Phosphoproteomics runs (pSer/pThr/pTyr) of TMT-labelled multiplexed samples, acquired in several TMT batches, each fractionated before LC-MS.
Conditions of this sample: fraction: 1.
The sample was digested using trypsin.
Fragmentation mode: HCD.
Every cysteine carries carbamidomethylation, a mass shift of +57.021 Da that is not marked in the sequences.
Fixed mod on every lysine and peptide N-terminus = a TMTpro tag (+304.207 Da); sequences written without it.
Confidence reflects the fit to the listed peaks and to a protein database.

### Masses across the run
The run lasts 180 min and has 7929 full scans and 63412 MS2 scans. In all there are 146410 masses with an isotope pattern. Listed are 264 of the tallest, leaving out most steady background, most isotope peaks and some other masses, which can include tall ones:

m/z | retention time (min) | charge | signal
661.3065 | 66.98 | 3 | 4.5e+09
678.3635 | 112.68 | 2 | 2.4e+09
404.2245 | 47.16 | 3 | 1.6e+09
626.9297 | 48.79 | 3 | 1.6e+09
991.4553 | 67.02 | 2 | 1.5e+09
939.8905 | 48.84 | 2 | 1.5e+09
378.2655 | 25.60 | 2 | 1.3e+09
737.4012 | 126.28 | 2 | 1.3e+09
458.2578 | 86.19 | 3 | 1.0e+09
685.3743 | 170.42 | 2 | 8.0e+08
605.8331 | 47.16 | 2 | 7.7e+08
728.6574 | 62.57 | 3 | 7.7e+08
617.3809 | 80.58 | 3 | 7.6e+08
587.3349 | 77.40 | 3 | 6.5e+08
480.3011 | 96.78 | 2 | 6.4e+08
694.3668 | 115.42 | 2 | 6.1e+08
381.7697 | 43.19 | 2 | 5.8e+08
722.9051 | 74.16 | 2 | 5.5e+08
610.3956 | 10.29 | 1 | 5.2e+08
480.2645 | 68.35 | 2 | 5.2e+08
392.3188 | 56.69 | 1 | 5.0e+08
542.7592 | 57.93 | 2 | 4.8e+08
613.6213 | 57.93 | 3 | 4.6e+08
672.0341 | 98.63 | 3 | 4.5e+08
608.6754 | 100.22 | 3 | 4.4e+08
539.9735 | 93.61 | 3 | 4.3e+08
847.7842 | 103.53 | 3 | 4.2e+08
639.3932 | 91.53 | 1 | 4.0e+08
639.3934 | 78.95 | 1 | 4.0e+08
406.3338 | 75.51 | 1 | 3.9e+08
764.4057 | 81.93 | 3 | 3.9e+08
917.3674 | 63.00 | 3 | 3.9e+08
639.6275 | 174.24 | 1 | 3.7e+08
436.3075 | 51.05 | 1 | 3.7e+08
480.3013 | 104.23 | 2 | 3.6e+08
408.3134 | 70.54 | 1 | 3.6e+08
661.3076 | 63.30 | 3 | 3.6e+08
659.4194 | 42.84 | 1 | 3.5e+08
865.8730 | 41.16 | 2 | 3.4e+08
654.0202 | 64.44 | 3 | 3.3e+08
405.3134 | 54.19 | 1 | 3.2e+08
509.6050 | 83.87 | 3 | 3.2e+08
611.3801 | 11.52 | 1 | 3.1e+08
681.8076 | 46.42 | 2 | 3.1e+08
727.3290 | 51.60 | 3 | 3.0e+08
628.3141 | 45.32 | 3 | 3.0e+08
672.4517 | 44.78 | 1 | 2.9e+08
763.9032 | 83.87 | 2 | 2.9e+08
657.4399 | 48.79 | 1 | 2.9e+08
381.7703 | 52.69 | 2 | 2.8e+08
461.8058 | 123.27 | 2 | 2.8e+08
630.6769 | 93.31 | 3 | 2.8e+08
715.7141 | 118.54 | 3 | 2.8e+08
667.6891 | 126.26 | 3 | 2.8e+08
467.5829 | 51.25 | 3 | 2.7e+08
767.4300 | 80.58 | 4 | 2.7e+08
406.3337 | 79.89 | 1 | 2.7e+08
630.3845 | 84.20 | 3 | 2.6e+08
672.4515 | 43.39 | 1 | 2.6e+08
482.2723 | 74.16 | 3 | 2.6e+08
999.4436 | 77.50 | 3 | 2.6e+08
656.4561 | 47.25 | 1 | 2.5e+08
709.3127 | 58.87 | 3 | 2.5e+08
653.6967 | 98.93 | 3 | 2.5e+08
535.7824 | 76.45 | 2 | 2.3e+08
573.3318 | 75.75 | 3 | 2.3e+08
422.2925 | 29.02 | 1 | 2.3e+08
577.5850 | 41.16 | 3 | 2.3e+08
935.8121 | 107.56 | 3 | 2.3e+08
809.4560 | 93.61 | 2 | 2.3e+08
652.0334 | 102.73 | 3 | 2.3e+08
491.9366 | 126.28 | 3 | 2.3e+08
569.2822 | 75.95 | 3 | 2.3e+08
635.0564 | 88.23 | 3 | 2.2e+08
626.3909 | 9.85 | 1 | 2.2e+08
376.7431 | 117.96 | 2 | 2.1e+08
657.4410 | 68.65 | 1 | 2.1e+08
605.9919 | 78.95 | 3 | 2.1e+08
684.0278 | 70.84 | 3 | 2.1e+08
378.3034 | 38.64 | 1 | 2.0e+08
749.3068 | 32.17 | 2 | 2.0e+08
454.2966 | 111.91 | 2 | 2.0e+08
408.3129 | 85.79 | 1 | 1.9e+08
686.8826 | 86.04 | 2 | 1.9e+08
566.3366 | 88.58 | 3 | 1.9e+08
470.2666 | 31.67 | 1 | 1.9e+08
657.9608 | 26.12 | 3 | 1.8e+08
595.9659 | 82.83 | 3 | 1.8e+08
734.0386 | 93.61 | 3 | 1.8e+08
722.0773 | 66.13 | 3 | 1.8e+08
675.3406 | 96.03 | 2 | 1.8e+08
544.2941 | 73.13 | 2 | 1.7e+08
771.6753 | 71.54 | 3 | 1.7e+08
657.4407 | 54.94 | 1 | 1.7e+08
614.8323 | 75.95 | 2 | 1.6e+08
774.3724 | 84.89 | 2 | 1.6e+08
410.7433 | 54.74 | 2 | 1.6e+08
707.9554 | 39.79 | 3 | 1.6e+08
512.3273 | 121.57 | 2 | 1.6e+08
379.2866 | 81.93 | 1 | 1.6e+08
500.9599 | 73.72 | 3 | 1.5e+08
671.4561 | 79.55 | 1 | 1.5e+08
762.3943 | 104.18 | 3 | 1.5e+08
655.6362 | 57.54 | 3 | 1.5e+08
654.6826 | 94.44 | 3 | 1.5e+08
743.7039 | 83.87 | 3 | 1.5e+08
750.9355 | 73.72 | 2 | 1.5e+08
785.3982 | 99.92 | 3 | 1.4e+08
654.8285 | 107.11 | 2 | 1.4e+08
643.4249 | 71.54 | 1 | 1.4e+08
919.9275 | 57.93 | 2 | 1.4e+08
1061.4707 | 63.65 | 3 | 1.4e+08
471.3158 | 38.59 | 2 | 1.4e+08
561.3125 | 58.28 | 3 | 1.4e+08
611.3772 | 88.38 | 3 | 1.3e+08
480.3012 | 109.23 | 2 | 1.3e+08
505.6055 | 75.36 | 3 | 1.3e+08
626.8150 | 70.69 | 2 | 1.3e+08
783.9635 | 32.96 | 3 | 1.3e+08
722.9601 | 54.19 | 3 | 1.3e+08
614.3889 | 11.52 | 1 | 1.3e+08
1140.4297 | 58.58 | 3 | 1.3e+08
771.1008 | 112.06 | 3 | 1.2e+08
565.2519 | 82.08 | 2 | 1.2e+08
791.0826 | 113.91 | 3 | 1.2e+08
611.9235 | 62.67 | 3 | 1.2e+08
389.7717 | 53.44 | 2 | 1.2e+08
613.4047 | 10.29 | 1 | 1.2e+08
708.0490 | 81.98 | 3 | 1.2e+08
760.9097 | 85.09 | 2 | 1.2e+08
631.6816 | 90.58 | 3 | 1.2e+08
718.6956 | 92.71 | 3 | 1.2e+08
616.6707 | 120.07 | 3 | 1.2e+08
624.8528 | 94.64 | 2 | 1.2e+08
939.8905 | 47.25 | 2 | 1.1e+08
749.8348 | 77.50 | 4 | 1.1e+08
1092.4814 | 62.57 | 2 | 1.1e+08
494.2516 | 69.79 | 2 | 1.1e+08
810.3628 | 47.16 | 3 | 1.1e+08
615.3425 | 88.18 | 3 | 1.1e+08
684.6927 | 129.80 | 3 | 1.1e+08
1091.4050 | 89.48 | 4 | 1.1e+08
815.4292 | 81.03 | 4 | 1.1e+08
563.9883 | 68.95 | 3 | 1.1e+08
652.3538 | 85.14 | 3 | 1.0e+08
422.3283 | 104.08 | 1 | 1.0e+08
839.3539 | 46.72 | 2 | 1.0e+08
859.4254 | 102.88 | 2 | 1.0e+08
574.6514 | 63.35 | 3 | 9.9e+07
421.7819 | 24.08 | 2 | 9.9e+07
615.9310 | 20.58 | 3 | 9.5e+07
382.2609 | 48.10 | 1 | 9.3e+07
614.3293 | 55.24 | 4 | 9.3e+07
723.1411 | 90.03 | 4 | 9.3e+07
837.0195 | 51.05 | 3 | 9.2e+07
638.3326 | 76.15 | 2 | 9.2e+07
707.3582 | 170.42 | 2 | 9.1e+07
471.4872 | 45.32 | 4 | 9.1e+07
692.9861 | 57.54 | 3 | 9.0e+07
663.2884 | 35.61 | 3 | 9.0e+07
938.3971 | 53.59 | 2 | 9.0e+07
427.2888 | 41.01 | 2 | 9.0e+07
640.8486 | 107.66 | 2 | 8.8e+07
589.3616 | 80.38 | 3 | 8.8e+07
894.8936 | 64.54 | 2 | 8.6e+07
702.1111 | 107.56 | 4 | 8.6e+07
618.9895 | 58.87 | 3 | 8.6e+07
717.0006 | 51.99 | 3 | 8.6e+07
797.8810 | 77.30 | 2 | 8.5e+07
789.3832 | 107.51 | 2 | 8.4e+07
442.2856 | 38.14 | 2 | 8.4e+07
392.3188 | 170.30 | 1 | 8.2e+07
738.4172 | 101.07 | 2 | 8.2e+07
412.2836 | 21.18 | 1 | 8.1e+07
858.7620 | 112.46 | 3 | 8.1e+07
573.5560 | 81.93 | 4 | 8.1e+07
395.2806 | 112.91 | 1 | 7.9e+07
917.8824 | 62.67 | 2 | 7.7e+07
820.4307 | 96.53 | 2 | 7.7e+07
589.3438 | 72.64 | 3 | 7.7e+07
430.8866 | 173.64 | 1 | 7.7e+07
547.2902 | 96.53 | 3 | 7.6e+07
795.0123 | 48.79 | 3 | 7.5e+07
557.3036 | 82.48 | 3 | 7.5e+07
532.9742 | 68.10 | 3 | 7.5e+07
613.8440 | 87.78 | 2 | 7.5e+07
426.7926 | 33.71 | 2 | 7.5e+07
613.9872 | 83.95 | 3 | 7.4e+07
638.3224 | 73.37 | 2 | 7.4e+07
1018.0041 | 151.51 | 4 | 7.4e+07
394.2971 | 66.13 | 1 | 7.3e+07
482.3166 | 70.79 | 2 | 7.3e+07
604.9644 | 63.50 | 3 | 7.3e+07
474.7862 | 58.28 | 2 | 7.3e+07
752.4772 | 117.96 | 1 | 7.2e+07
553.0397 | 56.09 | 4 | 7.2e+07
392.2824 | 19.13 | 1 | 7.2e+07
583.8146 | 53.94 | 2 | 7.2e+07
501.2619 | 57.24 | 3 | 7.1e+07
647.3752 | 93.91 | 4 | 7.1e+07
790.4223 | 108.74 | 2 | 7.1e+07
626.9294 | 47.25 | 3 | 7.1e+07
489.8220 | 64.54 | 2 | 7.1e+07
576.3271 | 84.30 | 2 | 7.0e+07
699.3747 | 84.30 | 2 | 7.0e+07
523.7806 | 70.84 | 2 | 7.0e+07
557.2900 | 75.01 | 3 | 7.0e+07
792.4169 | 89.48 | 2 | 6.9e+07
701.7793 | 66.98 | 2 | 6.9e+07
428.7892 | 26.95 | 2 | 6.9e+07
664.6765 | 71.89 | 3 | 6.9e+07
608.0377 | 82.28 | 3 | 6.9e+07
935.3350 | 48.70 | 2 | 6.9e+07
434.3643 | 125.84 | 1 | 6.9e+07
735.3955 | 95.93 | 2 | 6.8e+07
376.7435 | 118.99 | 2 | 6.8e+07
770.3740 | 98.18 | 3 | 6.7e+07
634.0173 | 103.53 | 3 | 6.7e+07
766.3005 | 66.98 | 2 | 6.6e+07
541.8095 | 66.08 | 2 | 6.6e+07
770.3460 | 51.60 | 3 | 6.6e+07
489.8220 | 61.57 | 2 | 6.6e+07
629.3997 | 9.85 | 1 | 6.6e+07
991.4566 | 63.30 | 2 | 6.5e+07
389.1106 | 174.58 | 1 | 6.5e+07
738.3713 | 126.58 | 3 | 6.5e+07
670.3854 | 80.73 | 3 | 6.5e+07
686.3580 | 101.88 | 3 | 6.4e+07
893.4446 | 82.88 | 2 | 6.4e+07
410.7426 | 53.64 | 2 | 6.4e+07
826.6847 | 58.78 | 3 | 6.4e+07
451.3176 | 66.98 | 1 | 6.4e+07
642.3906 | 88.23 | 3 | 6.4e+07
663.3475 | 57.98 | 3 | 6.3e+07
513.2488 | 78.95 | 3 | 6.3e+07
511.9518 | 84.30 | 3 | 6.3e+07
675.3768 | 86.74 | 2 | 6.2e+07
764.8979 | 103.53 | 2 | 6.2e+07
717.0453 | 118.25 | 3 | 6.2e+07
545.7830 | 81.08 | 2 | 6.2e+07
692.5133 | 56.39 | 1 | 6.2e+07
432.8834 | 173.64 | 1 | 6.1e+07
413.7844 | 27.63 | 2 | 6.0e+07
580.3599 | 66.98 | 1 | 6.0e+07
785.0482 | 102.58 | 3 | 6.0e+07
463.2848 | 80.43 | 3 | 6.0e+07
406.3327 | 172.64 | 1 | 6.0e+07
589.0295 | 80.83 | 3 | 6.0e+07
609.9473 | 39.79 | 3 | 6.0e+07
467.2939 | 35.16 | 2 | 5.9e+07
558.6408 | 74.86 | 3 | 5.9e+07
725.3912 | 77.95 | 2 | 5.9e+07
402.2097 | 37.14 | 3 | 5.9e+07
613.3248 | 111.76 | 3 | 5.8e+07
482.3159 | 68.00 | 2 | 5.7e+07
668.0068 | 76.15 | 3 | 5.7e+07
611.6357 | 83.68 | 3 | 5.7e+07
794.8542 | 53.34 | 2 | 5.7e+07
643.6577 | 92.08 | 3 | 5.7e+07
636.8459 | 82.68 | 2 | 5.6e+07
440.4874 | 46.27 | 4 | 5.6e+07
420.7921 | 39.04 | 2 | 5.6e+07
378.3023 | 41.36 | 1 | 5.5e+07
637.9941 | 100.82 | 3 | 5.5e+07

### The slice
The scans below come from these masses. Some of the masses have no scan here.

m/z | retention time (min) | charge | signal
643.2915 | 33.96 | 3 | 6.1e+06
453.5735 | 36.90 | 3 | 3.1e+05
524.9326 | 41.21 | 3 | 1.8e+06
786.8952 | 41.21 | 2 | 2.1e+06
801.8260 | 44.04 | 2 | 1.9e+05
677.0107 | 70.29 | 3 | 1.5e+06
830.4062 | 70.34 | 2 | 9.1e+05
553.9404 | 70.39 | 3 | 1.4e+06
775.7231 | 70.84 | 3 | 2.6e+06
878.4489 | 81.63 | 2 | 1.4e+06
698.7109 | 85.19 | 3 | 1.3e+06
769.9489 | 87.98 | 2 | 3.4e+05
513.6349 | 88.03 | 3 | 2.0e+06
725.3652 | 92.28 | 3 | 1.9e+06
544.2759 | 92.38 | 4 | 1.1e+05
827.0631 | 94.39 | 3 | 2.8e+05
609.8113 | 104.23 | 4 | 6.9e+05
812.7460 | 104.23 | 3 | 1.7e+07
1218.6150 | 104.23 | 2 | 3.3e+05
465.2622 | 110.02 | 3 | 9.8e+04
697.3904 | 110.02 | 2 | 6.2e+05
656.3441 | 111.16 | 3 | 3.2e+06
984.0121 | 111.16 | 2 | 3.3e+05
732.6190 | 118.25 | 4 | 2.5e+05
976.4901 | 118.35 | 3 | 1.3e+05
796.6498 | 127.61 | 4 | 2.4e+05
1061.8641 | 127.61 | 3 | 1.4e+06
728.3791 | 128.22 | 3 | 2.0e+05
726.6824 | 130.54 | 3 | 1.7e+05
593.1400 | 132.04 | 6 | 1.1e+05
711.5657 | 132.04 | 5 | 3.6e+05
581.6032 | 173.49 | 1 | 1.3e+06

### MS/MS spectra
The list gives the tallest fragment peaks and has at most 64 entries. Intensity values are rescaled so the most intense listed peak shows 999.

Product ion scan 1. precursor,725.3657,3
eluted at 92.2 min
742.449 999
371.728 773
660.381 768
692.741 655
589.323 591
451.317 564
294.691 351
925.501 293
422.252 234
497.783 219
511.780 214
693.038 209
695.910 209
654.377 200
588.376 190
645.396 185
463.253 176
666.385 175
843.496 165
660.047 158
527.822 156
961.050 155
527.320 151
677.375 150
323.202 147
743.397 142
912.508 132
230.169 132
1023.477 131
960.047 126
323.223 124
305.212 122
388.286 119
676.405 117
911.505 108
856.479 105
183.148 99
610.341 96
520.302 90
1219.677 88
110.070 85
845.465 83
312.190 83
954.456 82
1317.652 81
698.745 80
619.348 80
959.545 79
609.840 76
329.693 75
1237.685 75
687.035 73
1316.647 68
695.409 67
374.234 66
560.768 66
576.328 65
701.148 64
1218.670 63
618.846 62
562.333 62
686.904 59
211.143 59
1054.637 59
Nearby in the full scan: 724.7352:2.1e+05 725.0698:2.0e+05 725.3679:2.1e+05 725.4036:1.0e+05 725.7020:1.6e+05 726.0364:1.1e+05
Fragment matches: immonium H at 110.07; PL-CO internal at 183.15; PL internal at 211.14; y2^2+ at 294.69; whole tag at 305.21; PLT internal at 312.19; y3^2+ at 323.20; y4^2+ at 371.73; y5^2+ at 422.25; y1 at 451.32; b3 at 520.30; y7^2+ at 527.32; y7^2+ M+1 at 527.82; y2 at 588.38; b4-H3PO4 at 589.32; y3 at 645.40; y11-H3PO4^2+ at 695.41; y4 at 742.45; b6-H3PO4 at 743.40; y5 at 843.50; b7-H3PO4 at 856.48; b7 at 954.46; b8-H3PO4 at 1023.48
Proposed sequence: GSAS[Phospho]PGLS[Phospho]PLTPGHK, 99%

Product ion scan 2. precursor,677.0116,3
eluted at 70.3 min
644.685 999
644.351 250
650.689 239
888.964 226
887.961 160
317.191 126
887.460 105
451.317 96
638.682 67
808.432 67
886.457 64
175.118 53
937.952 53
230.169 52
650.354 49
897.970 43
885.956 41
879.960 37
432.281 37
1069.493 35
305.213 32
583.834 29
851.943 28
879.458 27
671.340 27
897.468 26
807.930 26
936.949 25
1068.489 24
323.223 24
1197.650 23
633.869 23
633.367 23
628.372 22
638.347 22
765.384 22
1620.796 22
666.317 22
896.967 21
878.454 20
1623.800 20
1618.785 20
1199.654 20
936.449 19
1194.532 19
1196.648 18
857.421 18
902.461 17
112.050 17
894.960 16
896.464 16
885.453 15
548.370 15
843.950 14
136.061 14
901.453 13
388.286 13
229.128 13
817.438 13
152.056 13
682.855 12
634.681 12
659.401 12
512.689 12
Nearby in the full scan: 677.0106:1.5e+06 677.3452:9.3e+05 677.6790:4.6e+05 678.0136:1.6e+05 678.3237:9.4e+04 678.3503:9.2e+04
Fragment matches: y1 at 175.12; y2-NH3 at 229.13; whole tag at 305.21; y3 at 317.19; b3-H3PO4^2+ at 432.28; b6-H3PO4^2+ at 583.83; b7-H3PO4^2+ at 633.37; b7-H3PO4^2+ M+1 at 633.87; precursor-H3PO4^3+ at 644.35; y6 at 666.32; precursor-NH3^3+ at 671.34; y7 at 765.38; b10-H3PO4^2+ at 807.93; y10 at 1068.49; y12-H3PO4 at 1194.53
Proposed sequence: KGS[Phospho]SSEVFSDAAR, 95%

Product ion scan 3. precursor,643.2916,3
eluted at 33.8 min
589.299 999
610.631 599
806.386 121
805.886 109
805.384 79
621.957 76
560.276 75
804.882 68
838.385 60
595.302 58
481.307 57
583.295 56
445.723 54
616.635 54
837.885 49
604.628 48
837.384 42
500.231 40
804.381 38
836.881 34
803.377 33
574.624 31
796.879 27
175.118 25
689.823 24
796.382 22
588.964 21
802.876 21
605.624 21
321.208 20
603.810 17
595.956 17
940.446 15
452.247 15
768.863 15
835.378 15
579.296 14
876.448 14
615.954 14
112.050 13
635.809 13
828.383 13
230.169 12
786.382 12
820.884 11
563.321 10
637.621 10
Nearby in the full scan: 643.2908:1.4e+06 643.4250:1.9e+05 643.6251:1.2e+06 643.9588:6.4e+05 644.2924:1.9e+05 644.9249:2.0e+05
Fragment matches: y1 at 175.12; y8^2+ at 445.72; b1 at 452.25; y5 at 560.28; precursor-H3PO4^3+ at 610.63; precursor-CH4SO^3+ at 621.96; b10-H3PO4^2+ at 635.81; precursor-NH3^3+ at 637.62; y14-H3PO4^2+ at 689.82; y7-NH3 at 786.38; b14-H3PO4^2+ at 828.38; b7-H3PO4 at 940.45
Proposed sequence: M[Oxidation]FGGS[Phospho]GTSSRPSSNR, 40% / M[Oxidation]FGGSGT[Phospho]SSRPSSNR, 15%

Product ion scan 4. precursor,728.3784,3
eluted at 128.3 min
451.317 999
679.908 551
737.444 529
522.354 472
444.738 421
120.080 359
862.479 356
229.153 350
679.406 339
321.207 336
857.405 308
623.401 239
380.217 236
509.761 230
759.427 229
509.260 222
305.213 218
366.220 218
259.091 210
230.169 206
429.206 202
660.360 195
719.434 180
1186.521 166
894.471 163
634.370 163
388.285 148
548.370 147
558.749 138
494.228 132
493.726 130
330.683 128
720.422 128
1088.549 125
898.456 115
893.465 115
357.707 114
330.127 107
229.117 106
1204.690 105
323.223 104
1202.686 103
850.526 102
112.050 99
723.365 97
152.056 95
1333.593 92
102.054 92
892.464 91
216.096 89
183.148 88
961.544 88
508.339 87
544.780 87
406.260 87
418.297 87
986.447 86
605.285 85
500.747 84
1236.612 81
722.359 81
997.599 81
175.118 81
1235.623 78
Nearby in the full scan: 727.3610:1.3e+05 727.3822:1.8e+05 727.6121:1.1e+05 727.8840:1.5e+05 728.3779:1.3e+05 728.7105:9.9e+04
Fragment matches: immonium E at 102.05; immonium F at 120.08; whole tag at 305.21; EEA internal at 330.13; b1 at 406.26; y1 at 451.32; y2 at 522.35; y3 at 623.40; b4-H3PO4 at 660.36; y4-H2O at 719.43; y4-NH3 at 720.42; y4 at 737.44; b5-H3PO4 at 759.43; y5 at 850.53; b5 at 857.41; b6 at 986.45; y6 at 997.60; b8-H3PO4 at 1088.55; b8 at 1186.52; b9-H3PO4 at 1235.62; b9 at 1333.59
Proposed sequence: TAS[Phospho]NVEEAFINTAK, 95%

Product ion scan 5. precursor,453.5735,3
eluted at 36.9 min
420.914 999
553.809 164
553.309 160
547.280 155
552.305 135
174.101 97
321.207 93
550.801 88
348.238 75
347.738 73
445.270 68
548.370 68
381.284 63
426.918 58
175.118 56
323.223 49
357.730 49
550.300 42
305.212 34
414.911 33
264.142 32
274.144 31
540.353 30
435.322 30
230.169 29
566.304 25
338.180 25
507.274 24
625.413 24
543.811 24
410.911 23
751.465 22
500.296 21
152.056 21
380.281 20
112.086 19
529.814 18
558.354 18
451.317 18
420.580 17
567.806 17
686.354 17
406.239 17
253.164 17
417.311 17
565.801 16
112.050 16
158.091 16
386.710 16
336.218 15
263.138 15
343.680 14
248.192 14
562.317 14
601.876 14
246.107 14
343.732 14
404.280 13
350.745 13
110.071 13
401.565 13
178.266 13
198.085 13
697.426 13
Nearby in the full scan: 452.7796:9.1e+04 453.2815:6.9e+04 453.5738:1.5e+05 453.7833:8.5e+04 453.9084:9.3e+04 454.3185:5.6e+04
Fragment matches: immonium R-NH3 at 112.09; y1-NH3 at 158.09; y1 at 175.12; y5^2+ at 274.14; whole tag at 305.21; y6-NH3^2+ at 343.68; b4-H3PO4^2+ at 357.73; precursor-H3PO4^3+ at 420.91; b2-H3PO4 at 445.27; b7-H3PO4^2+ at 500.30; b8-H3PO4^2+ at 543.81; y5 at 547.28; b3-H3PO4 at 558.35; y6-NH3 at 686.35
Proposed sequence: S[Phospho]ALRPSTSR, 99%

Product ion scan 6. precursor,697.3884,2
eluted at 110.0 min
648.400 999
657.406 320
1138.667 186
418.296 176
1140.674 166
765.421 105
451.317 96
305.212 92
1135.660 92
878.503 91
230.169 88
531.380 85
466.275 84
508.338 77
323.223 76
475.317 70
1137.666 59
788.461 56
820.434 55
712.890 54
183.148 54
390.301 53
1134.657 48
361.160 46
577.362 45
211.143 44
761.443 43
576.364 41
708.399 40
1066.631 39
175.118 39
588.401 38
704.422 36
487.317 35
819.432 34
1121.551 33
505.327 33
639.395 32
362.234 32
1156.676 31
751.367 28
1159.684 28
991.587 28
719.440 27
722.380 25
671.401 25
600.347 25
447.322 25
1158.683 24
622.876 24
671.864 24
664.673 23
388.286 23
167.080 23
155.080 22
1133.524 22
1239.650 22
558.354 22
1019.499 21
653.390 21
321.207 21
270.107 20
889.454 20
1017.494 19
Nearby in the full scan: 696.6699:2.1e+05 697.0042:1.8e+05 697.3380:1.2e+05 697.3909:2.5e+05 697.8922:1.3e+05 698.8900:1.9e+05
Fragment matches: whole tag at 305.21; a1 at 390.30; b1 at 418.30; y1 at 451.32; y2 at 508.34; b2 at 531.38; y3-H3PO4 at 577.36; b3 at 588.40; precursor-H3PO4^2+ at 648.40; y4-H3PO4 at 708.40; b4 at 719.44; y5-H3PO4 at 765.42; b5-H3PO4 at 788.46; y6-H3PO4 at 878.50
Proposed sequence: LLGMS[Phospho]GK, 99%

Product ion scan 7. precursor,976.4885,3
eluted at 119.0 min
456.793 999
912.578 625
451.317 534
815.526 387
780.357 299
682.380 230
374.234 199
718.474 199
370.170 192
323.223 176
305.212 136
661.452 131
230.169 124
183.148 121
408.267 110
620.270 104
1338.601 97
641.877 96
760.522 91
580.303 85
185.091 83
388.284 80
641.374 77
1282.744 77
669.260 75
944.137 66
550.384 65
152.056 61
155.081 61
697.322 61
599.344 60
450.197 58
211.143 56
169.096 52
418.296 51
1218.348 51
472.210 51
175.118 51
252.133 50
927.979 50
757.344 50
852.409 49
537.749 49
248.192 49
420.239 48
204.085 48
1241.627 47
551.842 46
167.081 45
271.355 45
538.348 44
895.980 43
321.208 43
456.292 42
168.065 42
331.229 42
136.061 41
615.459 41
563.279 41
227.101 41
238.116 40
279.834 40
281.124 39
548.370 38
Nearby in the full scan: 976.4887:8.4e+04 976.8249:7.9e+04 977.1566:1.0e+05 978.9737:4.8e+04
Fragment matches: PG internal at 155.08; PS-H2O internal at 167.08; PL-CO internal at 183.15; PS internal at 185.09; PL internal at 211.14; PPG internal at 252.13; whole tag at 305.21; y3^2+ at 331.23; PSAN internal at 370.17; y5^2+ at 408.27; y1 at 451.32; y6^2+ at 456.79; b1 at 472.21; PLPSAN internal at 580.30; b3-H3PO4 at 599.34; y10^2+ at 641.37; y10^2+ M+1 at 641.88; y3 at 661.45; b3 at 697.32; y4 at 718.47; b4-H3PO4 at 780.36; y5 at 815.53; y6 at 912.58; b9-H3PO4 at 1338.60
Proposed sequence: S[Phospho]PQT[Phospho]PSQM[Oxidation]VPLPSANPPGPLK, 95%

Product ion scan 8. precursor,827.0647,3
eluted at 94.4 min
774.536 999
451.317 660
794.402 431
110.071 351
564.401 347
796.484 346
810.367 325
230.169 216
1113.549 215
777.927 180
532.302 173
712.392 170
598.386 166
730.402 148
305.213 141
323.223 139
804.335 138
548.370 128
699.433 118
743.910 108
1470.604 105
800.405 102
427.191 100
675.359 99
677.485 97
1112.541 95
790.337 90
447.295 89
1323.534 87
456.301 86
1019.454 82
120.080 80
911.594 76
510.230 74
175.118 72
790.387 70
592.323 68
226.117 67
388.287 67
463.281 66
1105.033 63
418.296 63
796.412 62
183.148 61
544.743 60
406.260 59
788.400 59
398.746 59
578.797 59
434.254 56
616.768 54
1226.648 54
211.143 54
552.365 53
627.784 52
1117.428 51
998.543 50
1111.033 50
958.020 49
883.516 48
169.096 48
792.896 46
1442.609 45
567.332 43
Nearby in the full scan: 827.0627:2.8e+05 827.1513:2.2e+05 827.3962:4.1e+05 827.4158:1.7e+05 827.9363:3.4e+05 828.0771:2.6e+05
Fragment matches: immonium H at 110.07; immonium F at 120.08; PI-CO internal at 183.15; PI internal at 211.14; whole tag at 305.21; y1 at 451.32; y5^2+ at 456.30; b2 at 463.28; y2 at 564.40; b3 at 592.32; b4-H3PO4 at 675.36; y3 at 677.49; y4 at 774.54; b5-H3PO4 at 790.39; precursor-H3PO4^3+ at 794.40; y11^2+ at 796.41; b12-H3PO4^2+ at 804.34; y5 at 911.59; b7-H3PO4 at 1019.45; b7 at 1117.43; b10-H3PO4 at 1323.53; b11-H3PO4 at 1470.60
Proposed sequence: GTET[Phospho]DNDSGCFHPILK, 98%

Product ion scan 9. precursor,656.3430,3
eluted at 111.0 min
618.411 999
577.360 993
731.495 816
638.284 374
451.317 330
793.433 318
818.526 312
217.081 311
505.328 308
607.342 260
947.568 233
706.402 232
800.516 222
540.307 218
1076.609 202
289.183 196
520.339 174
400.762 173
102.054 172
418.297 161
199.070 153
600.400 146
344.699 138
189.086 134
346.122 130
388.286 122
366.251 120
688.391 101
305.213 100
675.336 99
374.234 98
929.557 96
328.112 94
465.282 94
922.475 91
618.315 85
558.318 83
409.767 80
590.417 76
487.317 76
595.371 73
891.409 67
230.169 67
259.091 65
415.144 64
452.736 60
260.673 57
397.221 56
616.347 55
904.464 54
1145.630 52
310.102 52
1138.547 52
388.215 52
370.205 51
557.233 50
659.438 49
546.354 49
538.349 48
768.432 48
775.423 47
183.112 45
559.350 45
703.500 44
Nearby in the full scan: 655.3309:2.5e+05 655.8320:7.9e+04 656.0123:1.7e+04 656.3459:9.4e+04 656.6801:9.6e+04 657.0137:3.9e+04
Fragment matches: immonium E at 102.05; SE-CO internal at 189.09; SE-H2O internal at 199.07; SE internal at 217.08; EE internal at 259.09; y2-H3PO4^2+ at 260.67; y3-H3PO4^2+ at 289.18; whole tag at 305.21; SEE-H2O internal at 328.11; SEE internal at 346.12; y5-H3PO4^2+ at 397.22; b1 at 418.30; y1 at 451.32; b2-H2O at 487.32; b2 at 505.33; y2-H3PO4 at 520.34; y3-H3PO4 at 577.36; a3 at 590.42; b3-H2O at 600.40; y2 at 618.32; b3 at 618.41; y3 at 675.34; a4 at 703.50; y4-H3PO4 at 706.40; b4 at 731.50; y5-H3PO4 at 793.43; b5-H2O at 800.52; b5 at 818.53; y5 at 891.41; y6-H3PO4 at 922.48; b6-H2O at 929.56; b6 at 947.57; b7 at 1076.61; y8-H3PO4 at 1138.55; b8-H2O at 1145.63
Proposed sequence: LSIISEESEGS[Phospho]K, 99%

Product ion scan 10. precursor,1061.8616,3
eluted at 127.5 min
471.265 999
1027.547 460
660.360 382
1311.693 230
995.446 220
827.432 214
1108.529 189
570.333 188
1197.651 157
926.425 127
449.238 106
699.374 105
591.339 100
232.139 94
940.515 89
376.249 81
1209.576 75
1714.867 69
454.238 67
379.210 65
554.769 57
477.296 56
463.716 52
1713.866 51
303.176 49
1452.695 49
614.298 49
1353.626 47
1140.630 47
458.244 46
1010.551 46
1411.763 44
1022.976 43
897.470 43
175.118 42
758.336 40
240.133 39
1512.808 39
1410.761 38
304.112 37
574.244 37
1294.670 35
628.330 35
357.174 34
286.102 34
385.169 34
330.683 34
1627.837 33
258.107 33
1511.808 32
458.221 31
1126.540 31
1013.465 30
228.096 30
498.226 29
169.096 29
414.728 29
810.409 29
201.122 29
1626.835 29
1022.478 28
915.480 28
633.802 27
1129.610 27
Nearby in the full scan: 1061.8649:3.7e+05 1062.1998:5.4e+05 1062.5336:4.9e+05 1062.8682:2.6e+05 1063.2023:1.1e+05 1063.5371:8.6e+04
Fragment matches: PA internal at 169.10; y1 at 175.12; SI internal at 201.12; y2 at 232.14; PAA internal at 240.13; QE internal at 258.11; SDT-H2O internal at 286.10; y3 at 303.18; SDT internal at 304.11; QEV internal at 357.17; b1 at 376.25; y5-NH3 at 454.24; SIQE internal at 458.22; y5 at 471.27; b2 at 477.30; y6 at 570.33; b3 at 591.34; b4-H3PO4 at 660.36; y7 at 699.37; b4 at 758.34; y8-NH3 at 810.41; y8 at 827.43; b7-H3PO4 at 915.48; b6 at 926.43; y9 at 940.52; b7-H2O at 995.45; b7 at 1013.47; y10 at 1027.55; b8-H2O at 1108.53; b8 at 1126.54; b9-H3PO4 at 1129.61; y11 at 1140.63; y12 at 1197.65; b9-H2O at 1209.58; y13-NH3 at 1294.67; y13 at 1311.69; b11-H2O at 1353.63; y14 at 1410.76; y14 M+1 at 1411.76; b12-H2O at 1452.70; y15 at 1511.81; y15 M+1 at 1512.81; y16 at 1626.84; y16 M+1 at 1627.84; y17 at 1713.87; y17 M+1 at 1714.87
Proposed sequence: ATNS[Phospho]PASITGSVSDTVNGISIQEVPAAGR, 99%

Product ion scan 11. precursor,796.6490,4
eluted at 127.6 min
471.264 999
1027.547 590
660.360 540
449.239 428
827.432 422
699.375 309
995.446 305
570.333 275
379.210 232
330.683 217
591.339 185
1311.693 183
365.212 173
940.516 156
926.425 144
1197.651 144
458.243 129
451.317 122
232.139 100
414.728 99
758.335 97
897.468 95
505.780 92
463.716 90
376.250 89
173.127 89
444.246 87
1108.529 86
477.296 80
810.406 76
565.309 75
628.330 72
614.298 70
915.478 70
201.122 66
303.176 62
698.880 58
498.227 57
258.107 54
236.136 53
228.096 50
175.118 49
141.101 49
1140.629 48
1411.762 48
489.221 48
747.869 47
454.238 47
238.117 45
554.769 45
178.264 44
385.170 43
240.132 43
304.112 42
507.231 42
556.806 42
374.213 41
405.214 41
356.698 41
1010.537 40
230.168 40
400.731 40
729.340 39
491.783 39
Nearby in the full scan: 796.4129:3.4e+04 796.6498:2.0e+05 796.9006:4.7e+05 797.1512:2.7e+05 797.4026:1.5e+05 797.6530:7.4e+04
Same neutral mass as scan 10, in a different charge state and at about the same time. The peaks in common include that scan's y6, y7, y8, y9, y10, y11, y12 and y13.
Fragment matches: SI-CO internal at 173.13; y1 at 175.12; SI internal at 201.12; y2 at 232.14; y5^2+ at 236.14; PAA internal at 240.13; QE internal at 258.11; y3 at 303.18; SDT internal at 304.11; y4 at 374.21; b1 at 376.25; y8-H2O^2+ at 405.21; y5-NH3 at 454.24; y5 at 471.26; b2 at 477.30; y6 at 570.33; b3 at 591.34; b4-H3PO4 at 660.36; y7 at 699.38; b4 at 758.34; y8-NH3 at 810.41; y8 at 827.43; b7-H3PO4 at 915.48; b6 at 926.43; y9 at 940.52; b7-H2O at 995.45; y10 at 1027.55; b8-H2O at 1108.53; y11 at 1140.63; y12 at 1197.65; y13 at 1311.69
Proposed sequence: ATNS[Phospho]PASITGSVSDTVNGISIQEVPAAGR, 99%

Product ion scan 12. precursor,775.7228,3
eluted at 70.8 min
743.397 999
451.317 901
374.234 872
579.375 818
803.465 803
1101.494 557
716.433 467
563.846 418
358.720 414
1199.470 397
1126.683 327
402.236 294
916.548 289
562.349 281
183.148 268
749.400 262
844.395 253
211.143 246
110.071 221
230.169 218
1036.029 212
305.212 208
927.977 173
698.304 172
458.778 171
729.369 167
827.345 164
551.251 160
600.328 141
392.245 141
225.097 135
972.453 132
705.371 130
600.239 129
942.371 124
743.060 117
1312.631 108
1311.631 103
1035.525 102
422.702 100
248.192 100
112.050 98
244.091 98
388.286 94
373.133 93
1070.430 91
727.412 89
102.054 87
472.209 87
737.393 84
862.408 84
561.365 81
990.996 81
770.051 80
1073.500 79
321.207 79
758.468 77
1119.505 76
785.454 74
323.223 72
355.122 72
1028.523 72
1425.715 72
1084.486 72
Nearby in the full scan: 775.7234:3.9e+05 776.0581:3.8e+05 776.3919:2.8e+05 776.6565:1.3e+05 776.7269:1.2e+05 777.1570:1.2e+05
Fragment matches: immonium E at 102.05; immonium H at 110.07; PI-CO internal at 183.15; PI internal at 211.14; SH internal at 225.10; DQ internal at 244.09; whole tag at 305.21; EDQ-H2O internal at 355.12; y3^2+ at 358.72; EDQ internal at 373.13; y4^2+ at 402.24; y1 at 451.32; y5^2+ at 458.78; b1 at 472.21; b2-H2O at 551.25; y2-H2O at 561.37; y2-NH3 at 562.35; y7^2+ at 563.85; y2 at 579.38; b3-H3PO4 at 600.33; b3 at 698.30; y3 at 716.43; b4-H3PO4 at 729.37; precursor-H3PO4^3+ at 743.06; precursor-NH3^3+ at 770.05; y4-H2O at 785.45; y4 at 803.47; b4 at 827.35; b5-H3PO4 at 844.40; y5 at 916.55; b5 at 942.37; b6-H3PO4 at 972.45; b6 at 1070.43; b7-H3PO4 at 1101.49; y7 at 1126.68; b7 at 1199.47; b9-H3PO4 at 1311.63; b9-H3PO4 M+1 at 1312.63
Proposed sequence: S[Phospho]PEEDQEPIISHQK, 99%

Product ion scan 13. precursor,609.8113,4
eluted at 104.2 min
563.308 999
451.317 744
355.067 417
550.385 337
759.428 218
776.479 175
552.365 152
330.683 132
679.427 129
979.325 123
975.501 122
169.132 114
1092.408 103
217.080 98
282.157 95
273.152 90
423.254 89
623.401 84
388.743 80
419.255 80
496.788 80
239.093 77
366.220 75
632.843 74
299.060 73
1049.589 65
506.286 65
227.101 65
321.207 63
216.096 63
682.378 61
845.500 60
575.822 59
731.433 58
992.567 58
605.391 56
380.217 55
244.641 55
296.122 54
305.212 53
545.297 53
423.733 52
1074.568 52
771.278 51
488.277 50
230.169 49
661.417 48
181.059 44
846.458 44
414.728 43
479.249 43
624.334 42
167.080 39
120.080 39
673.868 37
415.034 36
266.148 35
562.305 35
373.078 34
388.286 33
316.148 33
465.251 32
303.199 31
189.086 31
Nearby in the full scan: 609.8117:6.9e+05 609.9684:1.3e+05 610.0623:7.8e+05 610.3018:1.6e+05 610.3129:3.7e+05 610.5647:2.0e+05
Fragment matches: immonium F at 120.08; SE-CO internal at 189.09; NT internal at 216.10; SE internal at 217.08; PE internal at 227.10; whole tag at 305.21; VSE internal at 316.15; y4^2+ at 388.74; b1 at 419.26; y5-H3PO4^2+ at 423.25; y1 at 451.32; b2-H2O at 488.28; y6-H3PO4^2+ at 496.79; b2 at 506.29; b3-H2O at 545.30; y2 at 550.39; b3 at 563.31; y8-H3PO4^2+ at 575.82; y9-H3PO4^2+ at 632.84; y3-H2O at 661.42; y3 at 679.43; y10-H3PO4^2+ at 682.38; a5 at 731.43; b5 at 759.43; y4 at 776.48; y5-H3PO4 at 845.50; b6 at 846.46; b7 at 975.50; y6-H3PO4 at 992.57; y7-H3PO4 at 1049.59; b8 at 1074.57
Proposed sequence: NSGPVSEVNTGFS[Phospho]PEVK, 99%

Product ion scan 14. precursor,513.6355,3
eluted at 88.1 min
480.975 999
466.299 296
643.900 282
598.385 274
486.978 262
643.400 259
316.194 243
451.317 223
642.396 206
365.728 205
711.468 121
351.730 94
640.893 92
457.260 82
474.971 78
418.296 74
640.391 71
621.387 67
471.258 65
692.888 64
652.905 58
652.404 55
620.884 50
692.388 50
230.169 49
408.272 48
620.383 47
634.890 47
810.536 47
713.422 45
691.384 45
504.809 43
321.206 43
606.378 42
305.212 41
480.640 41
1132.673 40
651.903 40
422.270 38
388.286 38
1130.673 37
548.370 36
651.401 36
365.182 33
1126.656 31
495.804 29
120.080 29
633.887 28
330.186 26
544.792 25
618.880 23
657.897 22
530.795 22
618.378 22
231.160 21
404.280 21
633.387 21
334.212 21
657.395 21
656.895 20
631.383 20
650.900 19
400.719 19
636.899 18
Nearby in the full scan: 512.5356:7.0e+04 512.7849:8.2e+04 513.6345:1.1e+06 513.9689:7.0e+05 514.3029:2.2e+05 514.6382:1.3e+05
Fragment matches: immonium F at 120.08; b1^2+ at 231.16; whole tag at 305.21; b3-H3PO4^2+ at 316.19; b3^2+ at 365.18; b4-H3PO4^2+ at 365.73; b5-H3PO4^2+ at 422.27; y1 at 451.32; b5^2+ at 471.26; precursor-H3PO4^3+ at 480.98; b6-H3PO4^2+ at 495.80; b6^2+ at 544.79; y2 at 598.39; b3-H3PO4 at 631.38; y3 at 711.47; y4 at 810.54
Proposed sequence: RTS[Phospho]VLFK, 85% / RT[Phospho]SVLFK, 15%

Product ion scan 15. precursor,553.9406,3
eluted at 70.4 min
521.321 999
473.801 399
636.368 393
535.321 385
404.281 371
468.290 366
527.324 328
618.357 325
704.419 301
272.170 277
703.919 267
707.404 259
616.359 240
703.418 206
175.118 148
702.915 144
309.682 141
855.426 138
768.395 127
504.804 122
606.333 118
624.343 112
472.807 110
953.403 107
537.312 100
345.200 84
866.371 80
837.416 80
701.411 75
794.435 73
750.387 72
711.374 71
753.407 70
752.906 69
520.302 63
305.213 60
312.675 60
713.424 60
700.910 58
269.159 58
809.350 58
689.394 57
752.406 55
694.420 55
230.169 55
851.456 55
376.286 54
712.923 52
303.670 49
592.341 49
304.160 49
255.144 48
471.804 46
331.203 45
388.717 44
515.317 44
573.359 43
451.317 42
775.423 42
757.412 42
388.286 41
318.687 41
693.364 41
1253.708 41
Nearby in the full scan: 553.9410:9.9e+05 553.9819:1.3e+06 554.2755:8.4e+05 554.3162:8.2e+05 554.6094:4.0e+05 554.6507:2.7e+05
Fragment matches: y1 at 175.12; y2-NH3 at 255.14; y5-H3PO4^2+ at 269.16; y2 at 272.17; whole tag at 305.21; y6-H3PO4^2+ at 312.68; a1 at 376.29; b1 at 404.28; y4 at 468.29; b2 at 535.32; y5-H3PO4 at 537.31; b3-H2O at 618.36; y6-H3PO4 at 624.34; b3 at 636.37; b4-H2O at 689.39; b4 at 707.40; y7-H3PO4 at 711.37; y8-H3PO4 at 768.40; b5 at 794.44; y7 at 809.35; b6 at 851.46; y9-H3PO4 at 855.43; y8 at 866.37; y9 at 953.40
Proposed sequence: VMTASGSSS[Phospho]PVPR, 98%

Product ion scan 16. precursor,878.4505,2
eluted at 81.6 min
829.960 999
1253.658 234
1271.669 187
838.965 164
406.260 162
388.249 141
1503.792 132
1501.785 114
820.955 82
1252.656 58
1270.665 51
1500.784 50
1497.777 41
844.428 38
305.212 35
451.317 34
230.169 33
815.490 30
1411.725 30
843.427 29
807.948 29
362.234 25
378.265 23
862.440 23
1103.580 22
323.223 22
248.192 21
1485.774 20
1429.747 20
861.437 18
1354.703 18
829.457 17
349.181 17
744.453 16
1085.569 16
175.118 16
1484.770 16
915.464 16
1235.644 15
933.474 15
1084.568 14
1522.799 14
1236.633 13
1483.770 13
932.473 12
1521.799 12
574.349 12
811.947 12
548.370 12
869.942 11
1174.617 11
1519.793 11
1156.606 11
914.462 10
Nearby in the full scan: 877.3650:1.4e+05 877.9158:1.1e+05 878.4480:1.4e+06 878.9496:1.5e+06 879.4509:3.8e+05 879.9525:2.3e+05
Fragment matches: y1 at 175.12; whole tag at 305.21; y3 at 349.18; a1 at 378.27; b1 at 406.26; b3 at 574.35; b5 at 744.45; b6 at 815.49; precursor-H3PO4^2+ at 829.46; y8-H3PO4 at 843.43; y9-H3PO4 at 914.46; y11-H3PO4 at 1084.57; y11-H3PO4 M+1 at 1085.57; y13-H3PO4 at 1252.66
Proposed sequence: TPAGLAPTNLS[Phospho]SSR, 50% / TPAGLAPT[Phospho]NLSSSR, 30%

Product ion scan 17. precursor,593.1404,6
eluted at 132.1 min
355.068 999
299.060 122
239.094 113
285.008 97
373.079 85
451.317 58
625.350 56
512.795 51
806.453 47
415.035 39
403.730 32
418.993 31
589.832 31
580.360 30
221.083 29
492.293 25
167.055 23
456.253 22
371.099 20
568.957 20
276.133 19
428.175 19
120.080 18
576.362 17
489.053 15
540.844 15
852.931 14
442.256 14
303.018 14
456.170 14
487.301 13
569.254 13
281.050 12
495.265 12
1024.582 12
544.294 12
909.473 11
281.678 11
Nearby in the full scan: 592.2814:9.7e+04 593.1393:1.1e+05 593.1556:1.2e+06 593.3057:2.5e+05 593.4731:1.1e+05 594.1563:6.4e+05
Fragment matches: immonium F at 120.08; y2-H2O^2+ at 281.68; y4^2+ at 403.73; y1 at 451.32; b5^2+ at 456.25; b6^2+ at 512.80; b8-H3PO4^2+ at 540.84; b9-H3PO4^2+ at 576.36; y2 at 580.36; b8^2+ at 589.83; b9^2+ at 625.35; y4 at 806.45; b13^2+ at 852.93; b14^2+ at 909.47; b6 at 1024.58
Proposed sequence: RVS[Phospho]AILPGAPDNELPSNEVFQEPEEK, 85%

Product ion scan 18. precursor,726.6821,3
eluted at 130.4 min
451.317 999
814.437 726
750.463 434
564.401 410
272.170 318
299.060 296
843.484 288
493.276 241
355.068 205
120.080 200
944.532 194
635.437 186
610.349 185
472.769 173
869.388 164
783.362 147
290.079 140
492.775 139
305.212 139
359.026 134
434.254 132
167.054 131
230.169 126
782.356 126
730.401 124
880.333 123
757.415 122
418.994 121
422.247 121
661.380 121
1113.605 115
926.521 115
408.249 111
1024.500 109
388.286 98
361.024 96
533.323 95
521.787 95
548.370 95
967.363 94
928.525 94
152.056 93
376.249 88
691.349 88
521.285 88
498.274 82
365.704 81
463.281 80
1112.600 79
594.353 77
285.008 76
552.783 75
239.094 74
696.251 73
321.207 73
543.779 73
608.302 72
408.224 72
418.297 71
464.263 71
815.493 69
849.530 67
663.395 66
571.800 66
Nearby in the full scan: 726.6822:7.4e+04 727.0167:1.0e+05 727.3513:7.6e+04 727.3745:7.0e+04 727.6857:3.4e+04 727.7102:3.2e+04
Fragment matches: immonium F at 120.08; y2 at 272.17; whole tag at 305.21; b1 at 376.25; b2 at 463.28; b3 at 610.35; y5 at 696.25; b4 at 757.42; y7-H3PO4 at 782.36; b5 at 814.44; y8-H3PO4 at 869.39; y7 at 880.33; y8 at 967.36; b9 at 1112.60
Proposed sequence: ASFFGIGGAVSPSPCS[Phospho]PR, 95%

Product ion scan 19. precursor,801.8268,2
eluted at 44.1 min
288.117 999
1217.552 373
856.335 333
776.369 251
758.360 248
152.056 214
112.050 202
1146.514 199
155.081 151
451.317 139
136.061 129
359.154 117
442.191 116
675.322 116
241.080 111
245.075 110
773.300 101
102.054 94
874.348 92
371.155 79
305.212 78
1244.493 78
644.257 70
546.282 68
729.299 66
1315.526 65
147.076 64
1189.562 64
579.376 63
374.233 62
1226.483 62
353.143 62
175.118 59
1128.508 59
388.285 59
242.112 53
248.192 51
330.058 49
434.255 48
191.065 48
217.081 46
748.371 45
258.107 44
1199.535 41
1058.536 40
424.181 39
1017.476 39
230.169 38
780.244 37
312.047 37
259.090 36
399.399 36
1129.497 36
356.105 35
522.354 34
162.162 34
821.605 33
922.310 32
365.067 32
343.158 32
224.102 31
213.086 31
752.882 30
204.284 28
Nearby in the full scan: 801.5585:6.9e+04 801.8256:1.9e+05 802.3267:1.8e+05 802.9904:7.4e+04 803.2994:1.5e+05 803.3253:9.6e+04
Fragment matches: immonium E at 102.05; PG internal at 155.08; y2 at 191.07; SE internal at 217.08; PGS-H2O internal at 224.10; PGS internal at 242.11; DE internal at 245.08; y3 at 288.12; whole tag at 305.21; TPGS internal at 343.16; y4 at 359.15; PGSE internal at 371.16; PGSEA internal at 442.19; b3-H3PO4 at 546.28; b3 at 644.26; b4-H3PO4 at 675.32; y8 at 729.30; b4 at 773.30; b5-H3PO4 at 776.37; b5-H2O at 856.34; b5 at 874.35; b8-H3PO4 at 1017.48; b9-H3PO4 at 1146.51; b10-H3PO4 at 1217.55; b9-H2O at 1226.48; b9 at 1244.49; b10 at 1315.53
Proposed sequence: S[Phospho]GDETPGSEAPGD, 99%

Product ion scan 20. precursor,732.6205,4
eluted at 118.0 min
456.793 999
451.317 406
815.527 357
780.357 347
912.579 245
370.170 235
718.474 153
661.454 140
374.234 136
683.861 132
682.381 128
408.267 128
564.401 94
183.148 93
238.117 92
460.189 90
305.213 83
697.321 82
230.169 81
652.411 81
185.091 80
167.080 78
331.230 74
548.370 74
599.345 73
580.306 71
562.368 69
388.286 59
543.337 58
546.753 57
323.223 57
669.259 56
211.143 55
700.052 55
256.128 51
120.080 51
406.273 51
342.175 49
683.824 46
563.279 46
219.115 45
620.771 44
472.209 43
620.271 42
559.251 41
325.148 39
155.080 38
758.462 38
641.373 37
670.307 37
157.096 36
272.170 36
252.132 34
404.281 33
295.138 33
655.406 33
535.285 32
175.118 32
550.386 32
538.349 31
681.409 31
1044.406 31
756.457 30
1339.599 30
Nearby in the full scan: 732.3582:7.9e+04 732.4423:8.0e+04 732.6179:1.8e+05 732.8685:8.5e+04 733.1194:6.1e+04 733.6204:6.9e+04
The same neutral mass as scan 7, in a different charge state. Recurring here: that scan's y3, y3^2+, y4, y5, y5^2+, y6, y6^2+ and y10^2+.
Fragment matches: PG internal at 155.08; PS-CO internal at 157.10; PS-H2O internal at 167.08; PL-CO internal at 183.15; PS internal at 185.09; PL internal at 211.14; PSA-H2O internal at 238.12; PPG internal at 252.13; PSA internal at 256.13; whole tag at 305.21; y3^2+ at 331.23; PSAN internal at 370.17; y5^2+ at 408.27; y1 at 451.32; y6^2+ at 456.79; b1 at 472.21; PSQM[Oxidation]V internal at 559.25; y2 at 564.40; PLPSAN internal at 580.31; b3-H3PO4 at 599.35; y10^2+ at 641.37; y3 at 661.45; b3 at 697.32; y4 at 718.47; b4-H3PO4 at 780.36; y5 at 815.53; y6 at 912.58; b6-H2O at 1044.41
Proposed sequence: S[Phospho]PQT[Phospho]PSQM[Oxidation]VPLPSANPPGPLK, 98%

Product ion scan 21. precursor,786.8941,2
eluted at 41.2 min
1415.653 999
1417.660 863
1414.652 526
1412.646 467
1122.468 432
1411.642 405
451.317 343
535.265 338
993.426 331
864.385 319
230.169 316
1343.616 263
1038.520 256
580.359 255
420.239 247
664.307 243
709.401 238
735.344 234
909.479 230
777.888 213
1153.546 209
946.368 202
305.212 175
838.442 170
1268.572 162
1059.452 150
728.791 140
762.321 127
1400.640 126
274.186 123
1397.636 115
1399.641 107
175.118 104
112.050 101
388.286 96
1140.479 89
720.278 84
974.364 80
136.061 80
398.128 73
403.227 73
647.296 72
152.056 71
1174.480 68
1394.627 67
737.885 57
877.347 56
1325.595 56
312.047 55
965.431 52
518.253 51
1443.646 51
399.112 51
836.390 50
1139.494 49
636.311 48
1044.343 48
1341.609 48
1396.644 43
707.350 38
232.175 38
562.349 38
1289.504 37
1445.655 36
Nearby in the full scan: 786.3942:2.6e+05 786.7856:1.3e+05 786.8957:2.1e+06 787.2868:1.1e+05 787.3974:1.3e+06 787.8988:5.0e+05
Fragment matches: whole tag at 305.21; b1 at 420.24; y1 at 451.32; b2 at 535.27; y2-H2O at 562.35; y2 at 580.36; a3 at 636.31; b3 at 664.31; a4 at 707.35; y3 at 709.40; b4 at 735.34; precursor-H2O^2+ at 777.89; a5 at 836.39; y4 at 838.44; b5 at 864.39; y5 at 909.48; a6 at 965.43; b6 at 993.43; y6 at 1038.52; b7 at 1122.47; y7 at 1153.55
Proposed sequence: DDEAEEEK, 99%

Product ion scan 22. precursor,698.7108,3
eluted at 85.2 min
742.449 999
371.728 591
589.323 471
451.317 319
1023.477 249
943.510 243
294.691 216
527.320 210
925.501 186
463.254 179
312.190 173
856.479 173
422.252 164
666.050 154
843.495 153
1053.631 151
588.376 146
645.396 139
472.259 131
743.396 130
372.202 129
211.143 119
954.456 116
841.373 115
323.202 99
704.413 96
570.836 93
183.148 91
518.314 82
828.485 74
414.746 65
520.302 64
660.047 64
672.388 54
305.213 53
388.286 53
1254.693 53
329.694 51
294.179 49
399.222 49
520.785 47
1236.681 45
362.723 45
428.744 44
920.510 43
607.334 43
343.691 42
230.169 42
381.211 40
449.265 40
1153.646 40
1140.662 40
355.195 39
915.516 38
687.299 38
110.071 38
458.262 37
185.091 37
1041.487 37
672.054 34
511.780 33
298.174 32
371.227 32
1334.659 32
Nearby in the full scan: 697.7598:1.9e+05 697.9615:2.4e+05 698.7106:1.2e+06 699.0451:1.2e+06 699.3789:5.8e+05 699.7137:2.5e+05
Relative to scan 1, the neutral mass is about 79.96 Da lighter. Recurring here: that scan's y2^2+, y3, y3^2+, y4, y4^2+, y5, y5^2+ and y7^2+.
Fragment matches: immonium H at 110.07; PL-CO internal at 183.15; SP internal at 185.09; PL internal at 211.14; PLT-H2O internal at 294.18; y2^2+ at 294.69; LSP internal at 298.17; whole tag at 305.21; PLT internal at 312.19; y3^2+ at 323.20; PGLS internal at 355.20; y4^2+ at 371.73; SPLT internal at 399.22; y5^2+ at 422.25; b2 at 449.27; y1 at 451.32; y7-H2O^2+ at 518.31; b3 at 520.30; y7^2+ at 527.32; y8^2+ at 570.84; y2 at 588.38; b4-H3PO4 at 589.32; y3 at 645.40; precursor-H3PO4^3+ at 666.05; b4 at 687.30; y11^2+ at 704.41; y4 at 742.45; b6-H3PO4 at 743.40; b6 at 841.37; y5 at 843.50; b7-H3PO4 at 856.48; b8-H3PO4 at 943.51; b7 at 954.46; b8-H2O at 1023.48; b8 at 1041.49; y7 at 1053.63; y8 at 1140.66; b10-H3PO4 at 1153.65; b11-H3PO4 at 1254.69; b11-H2O at 1334.66
Proposed sequence: GSAS[Phospho]PGLSPLTPGHK, 99%

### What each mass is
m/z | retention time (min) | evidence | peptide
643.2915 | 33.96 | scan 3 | M[Oxidation]FGGS[Phospho]GTSSRPSSNR (only a guess)
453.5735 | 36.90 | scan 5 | S[Phospho]ALRPSTSR
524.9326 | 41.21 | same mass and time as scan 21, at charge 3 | DDEAEEEK
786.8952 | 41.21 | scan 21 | DDEAEEEK
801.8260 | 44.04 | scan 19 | S[Phospho]GDETPGSEAPGD
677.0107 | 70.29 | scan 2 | KGS[Phospho]SSEVFSDAAR
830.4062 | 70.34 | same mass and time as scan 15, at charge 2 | VMTASGSSS[Phospho]PVPR
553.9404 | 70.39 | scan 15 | VMTASGSSS[Phospho]PVPR
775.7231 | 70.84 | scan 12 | S[Phospho]PEEDQEPIISHQK
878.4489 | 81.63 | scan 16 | TPAGLAPTNLS[Phospho]SSR (uncertain)
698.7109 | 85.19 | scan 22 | GSAS[Phospho]PGLSPLTPGHK
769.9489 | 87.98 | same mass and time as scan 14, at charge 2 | RTS[Phospho]VLFK (site uncertain)
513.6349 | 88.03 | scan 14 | RTS[Phospho]VLFK (site uncertain)
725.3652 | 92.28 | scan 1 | GSAS[Phospho]PGLS[Phospho]PLTPGHK
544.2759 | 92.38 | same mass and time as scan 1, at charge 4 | GSAS[Phospho]PGLS[Phospho]PLTPGHK
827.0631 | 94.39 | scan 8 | GTET[Phospho]DNDSGCFHPILK
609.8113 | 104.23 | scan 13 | NSGPVSEVNTGFS[Phospho]PEVK
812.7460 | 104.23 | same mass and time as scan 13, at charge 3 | NSGPVSEVNTGFS[Phospho]PEVK
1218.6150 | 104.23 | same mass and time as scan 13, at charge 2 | NSGPVSEVNTGFS[Phospho]PEVK
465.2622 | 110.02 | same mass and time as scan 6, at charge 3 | LLGMS[Phospho]GK
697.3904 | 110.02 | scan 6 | LLGMS[Phospho]GK
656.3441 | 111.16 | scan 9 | LSIISEESEGS[Phospho]K
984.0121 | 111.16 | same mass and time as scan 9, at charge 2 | LSIISEESEGS[Phospho]K
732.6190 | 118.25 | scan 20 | S[Phospho]PQT[Phospho]PSQM[Oxidation]VPLPSANPPGPLK
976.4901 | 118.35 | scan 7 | S[Phospho]PQT[Phospho]PSQM[Oxidation]VPLPSANPPGPLK
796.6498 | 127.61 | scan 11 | ATNS[Phospho]PASITGSVSDTVNGISIQEVPAAGR
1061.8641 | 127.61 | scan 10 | ATNS[Phospho]PASITGSVSDTVNGISIQEVPAAGR
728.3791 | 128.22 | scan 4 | TAS[Phospho]NVEEAFINTAK
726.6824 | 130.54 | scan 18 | ASFFGIGGAVSPSPCS[Phospho]PR
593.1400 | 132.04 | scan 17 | RVS[Phospho]AILPGAPDNELPSNEVFQEPEEK
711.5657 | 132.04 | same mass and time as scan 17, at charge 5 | RVS[Phospho]AILPGAPDNELPSNEVFQEPEEK
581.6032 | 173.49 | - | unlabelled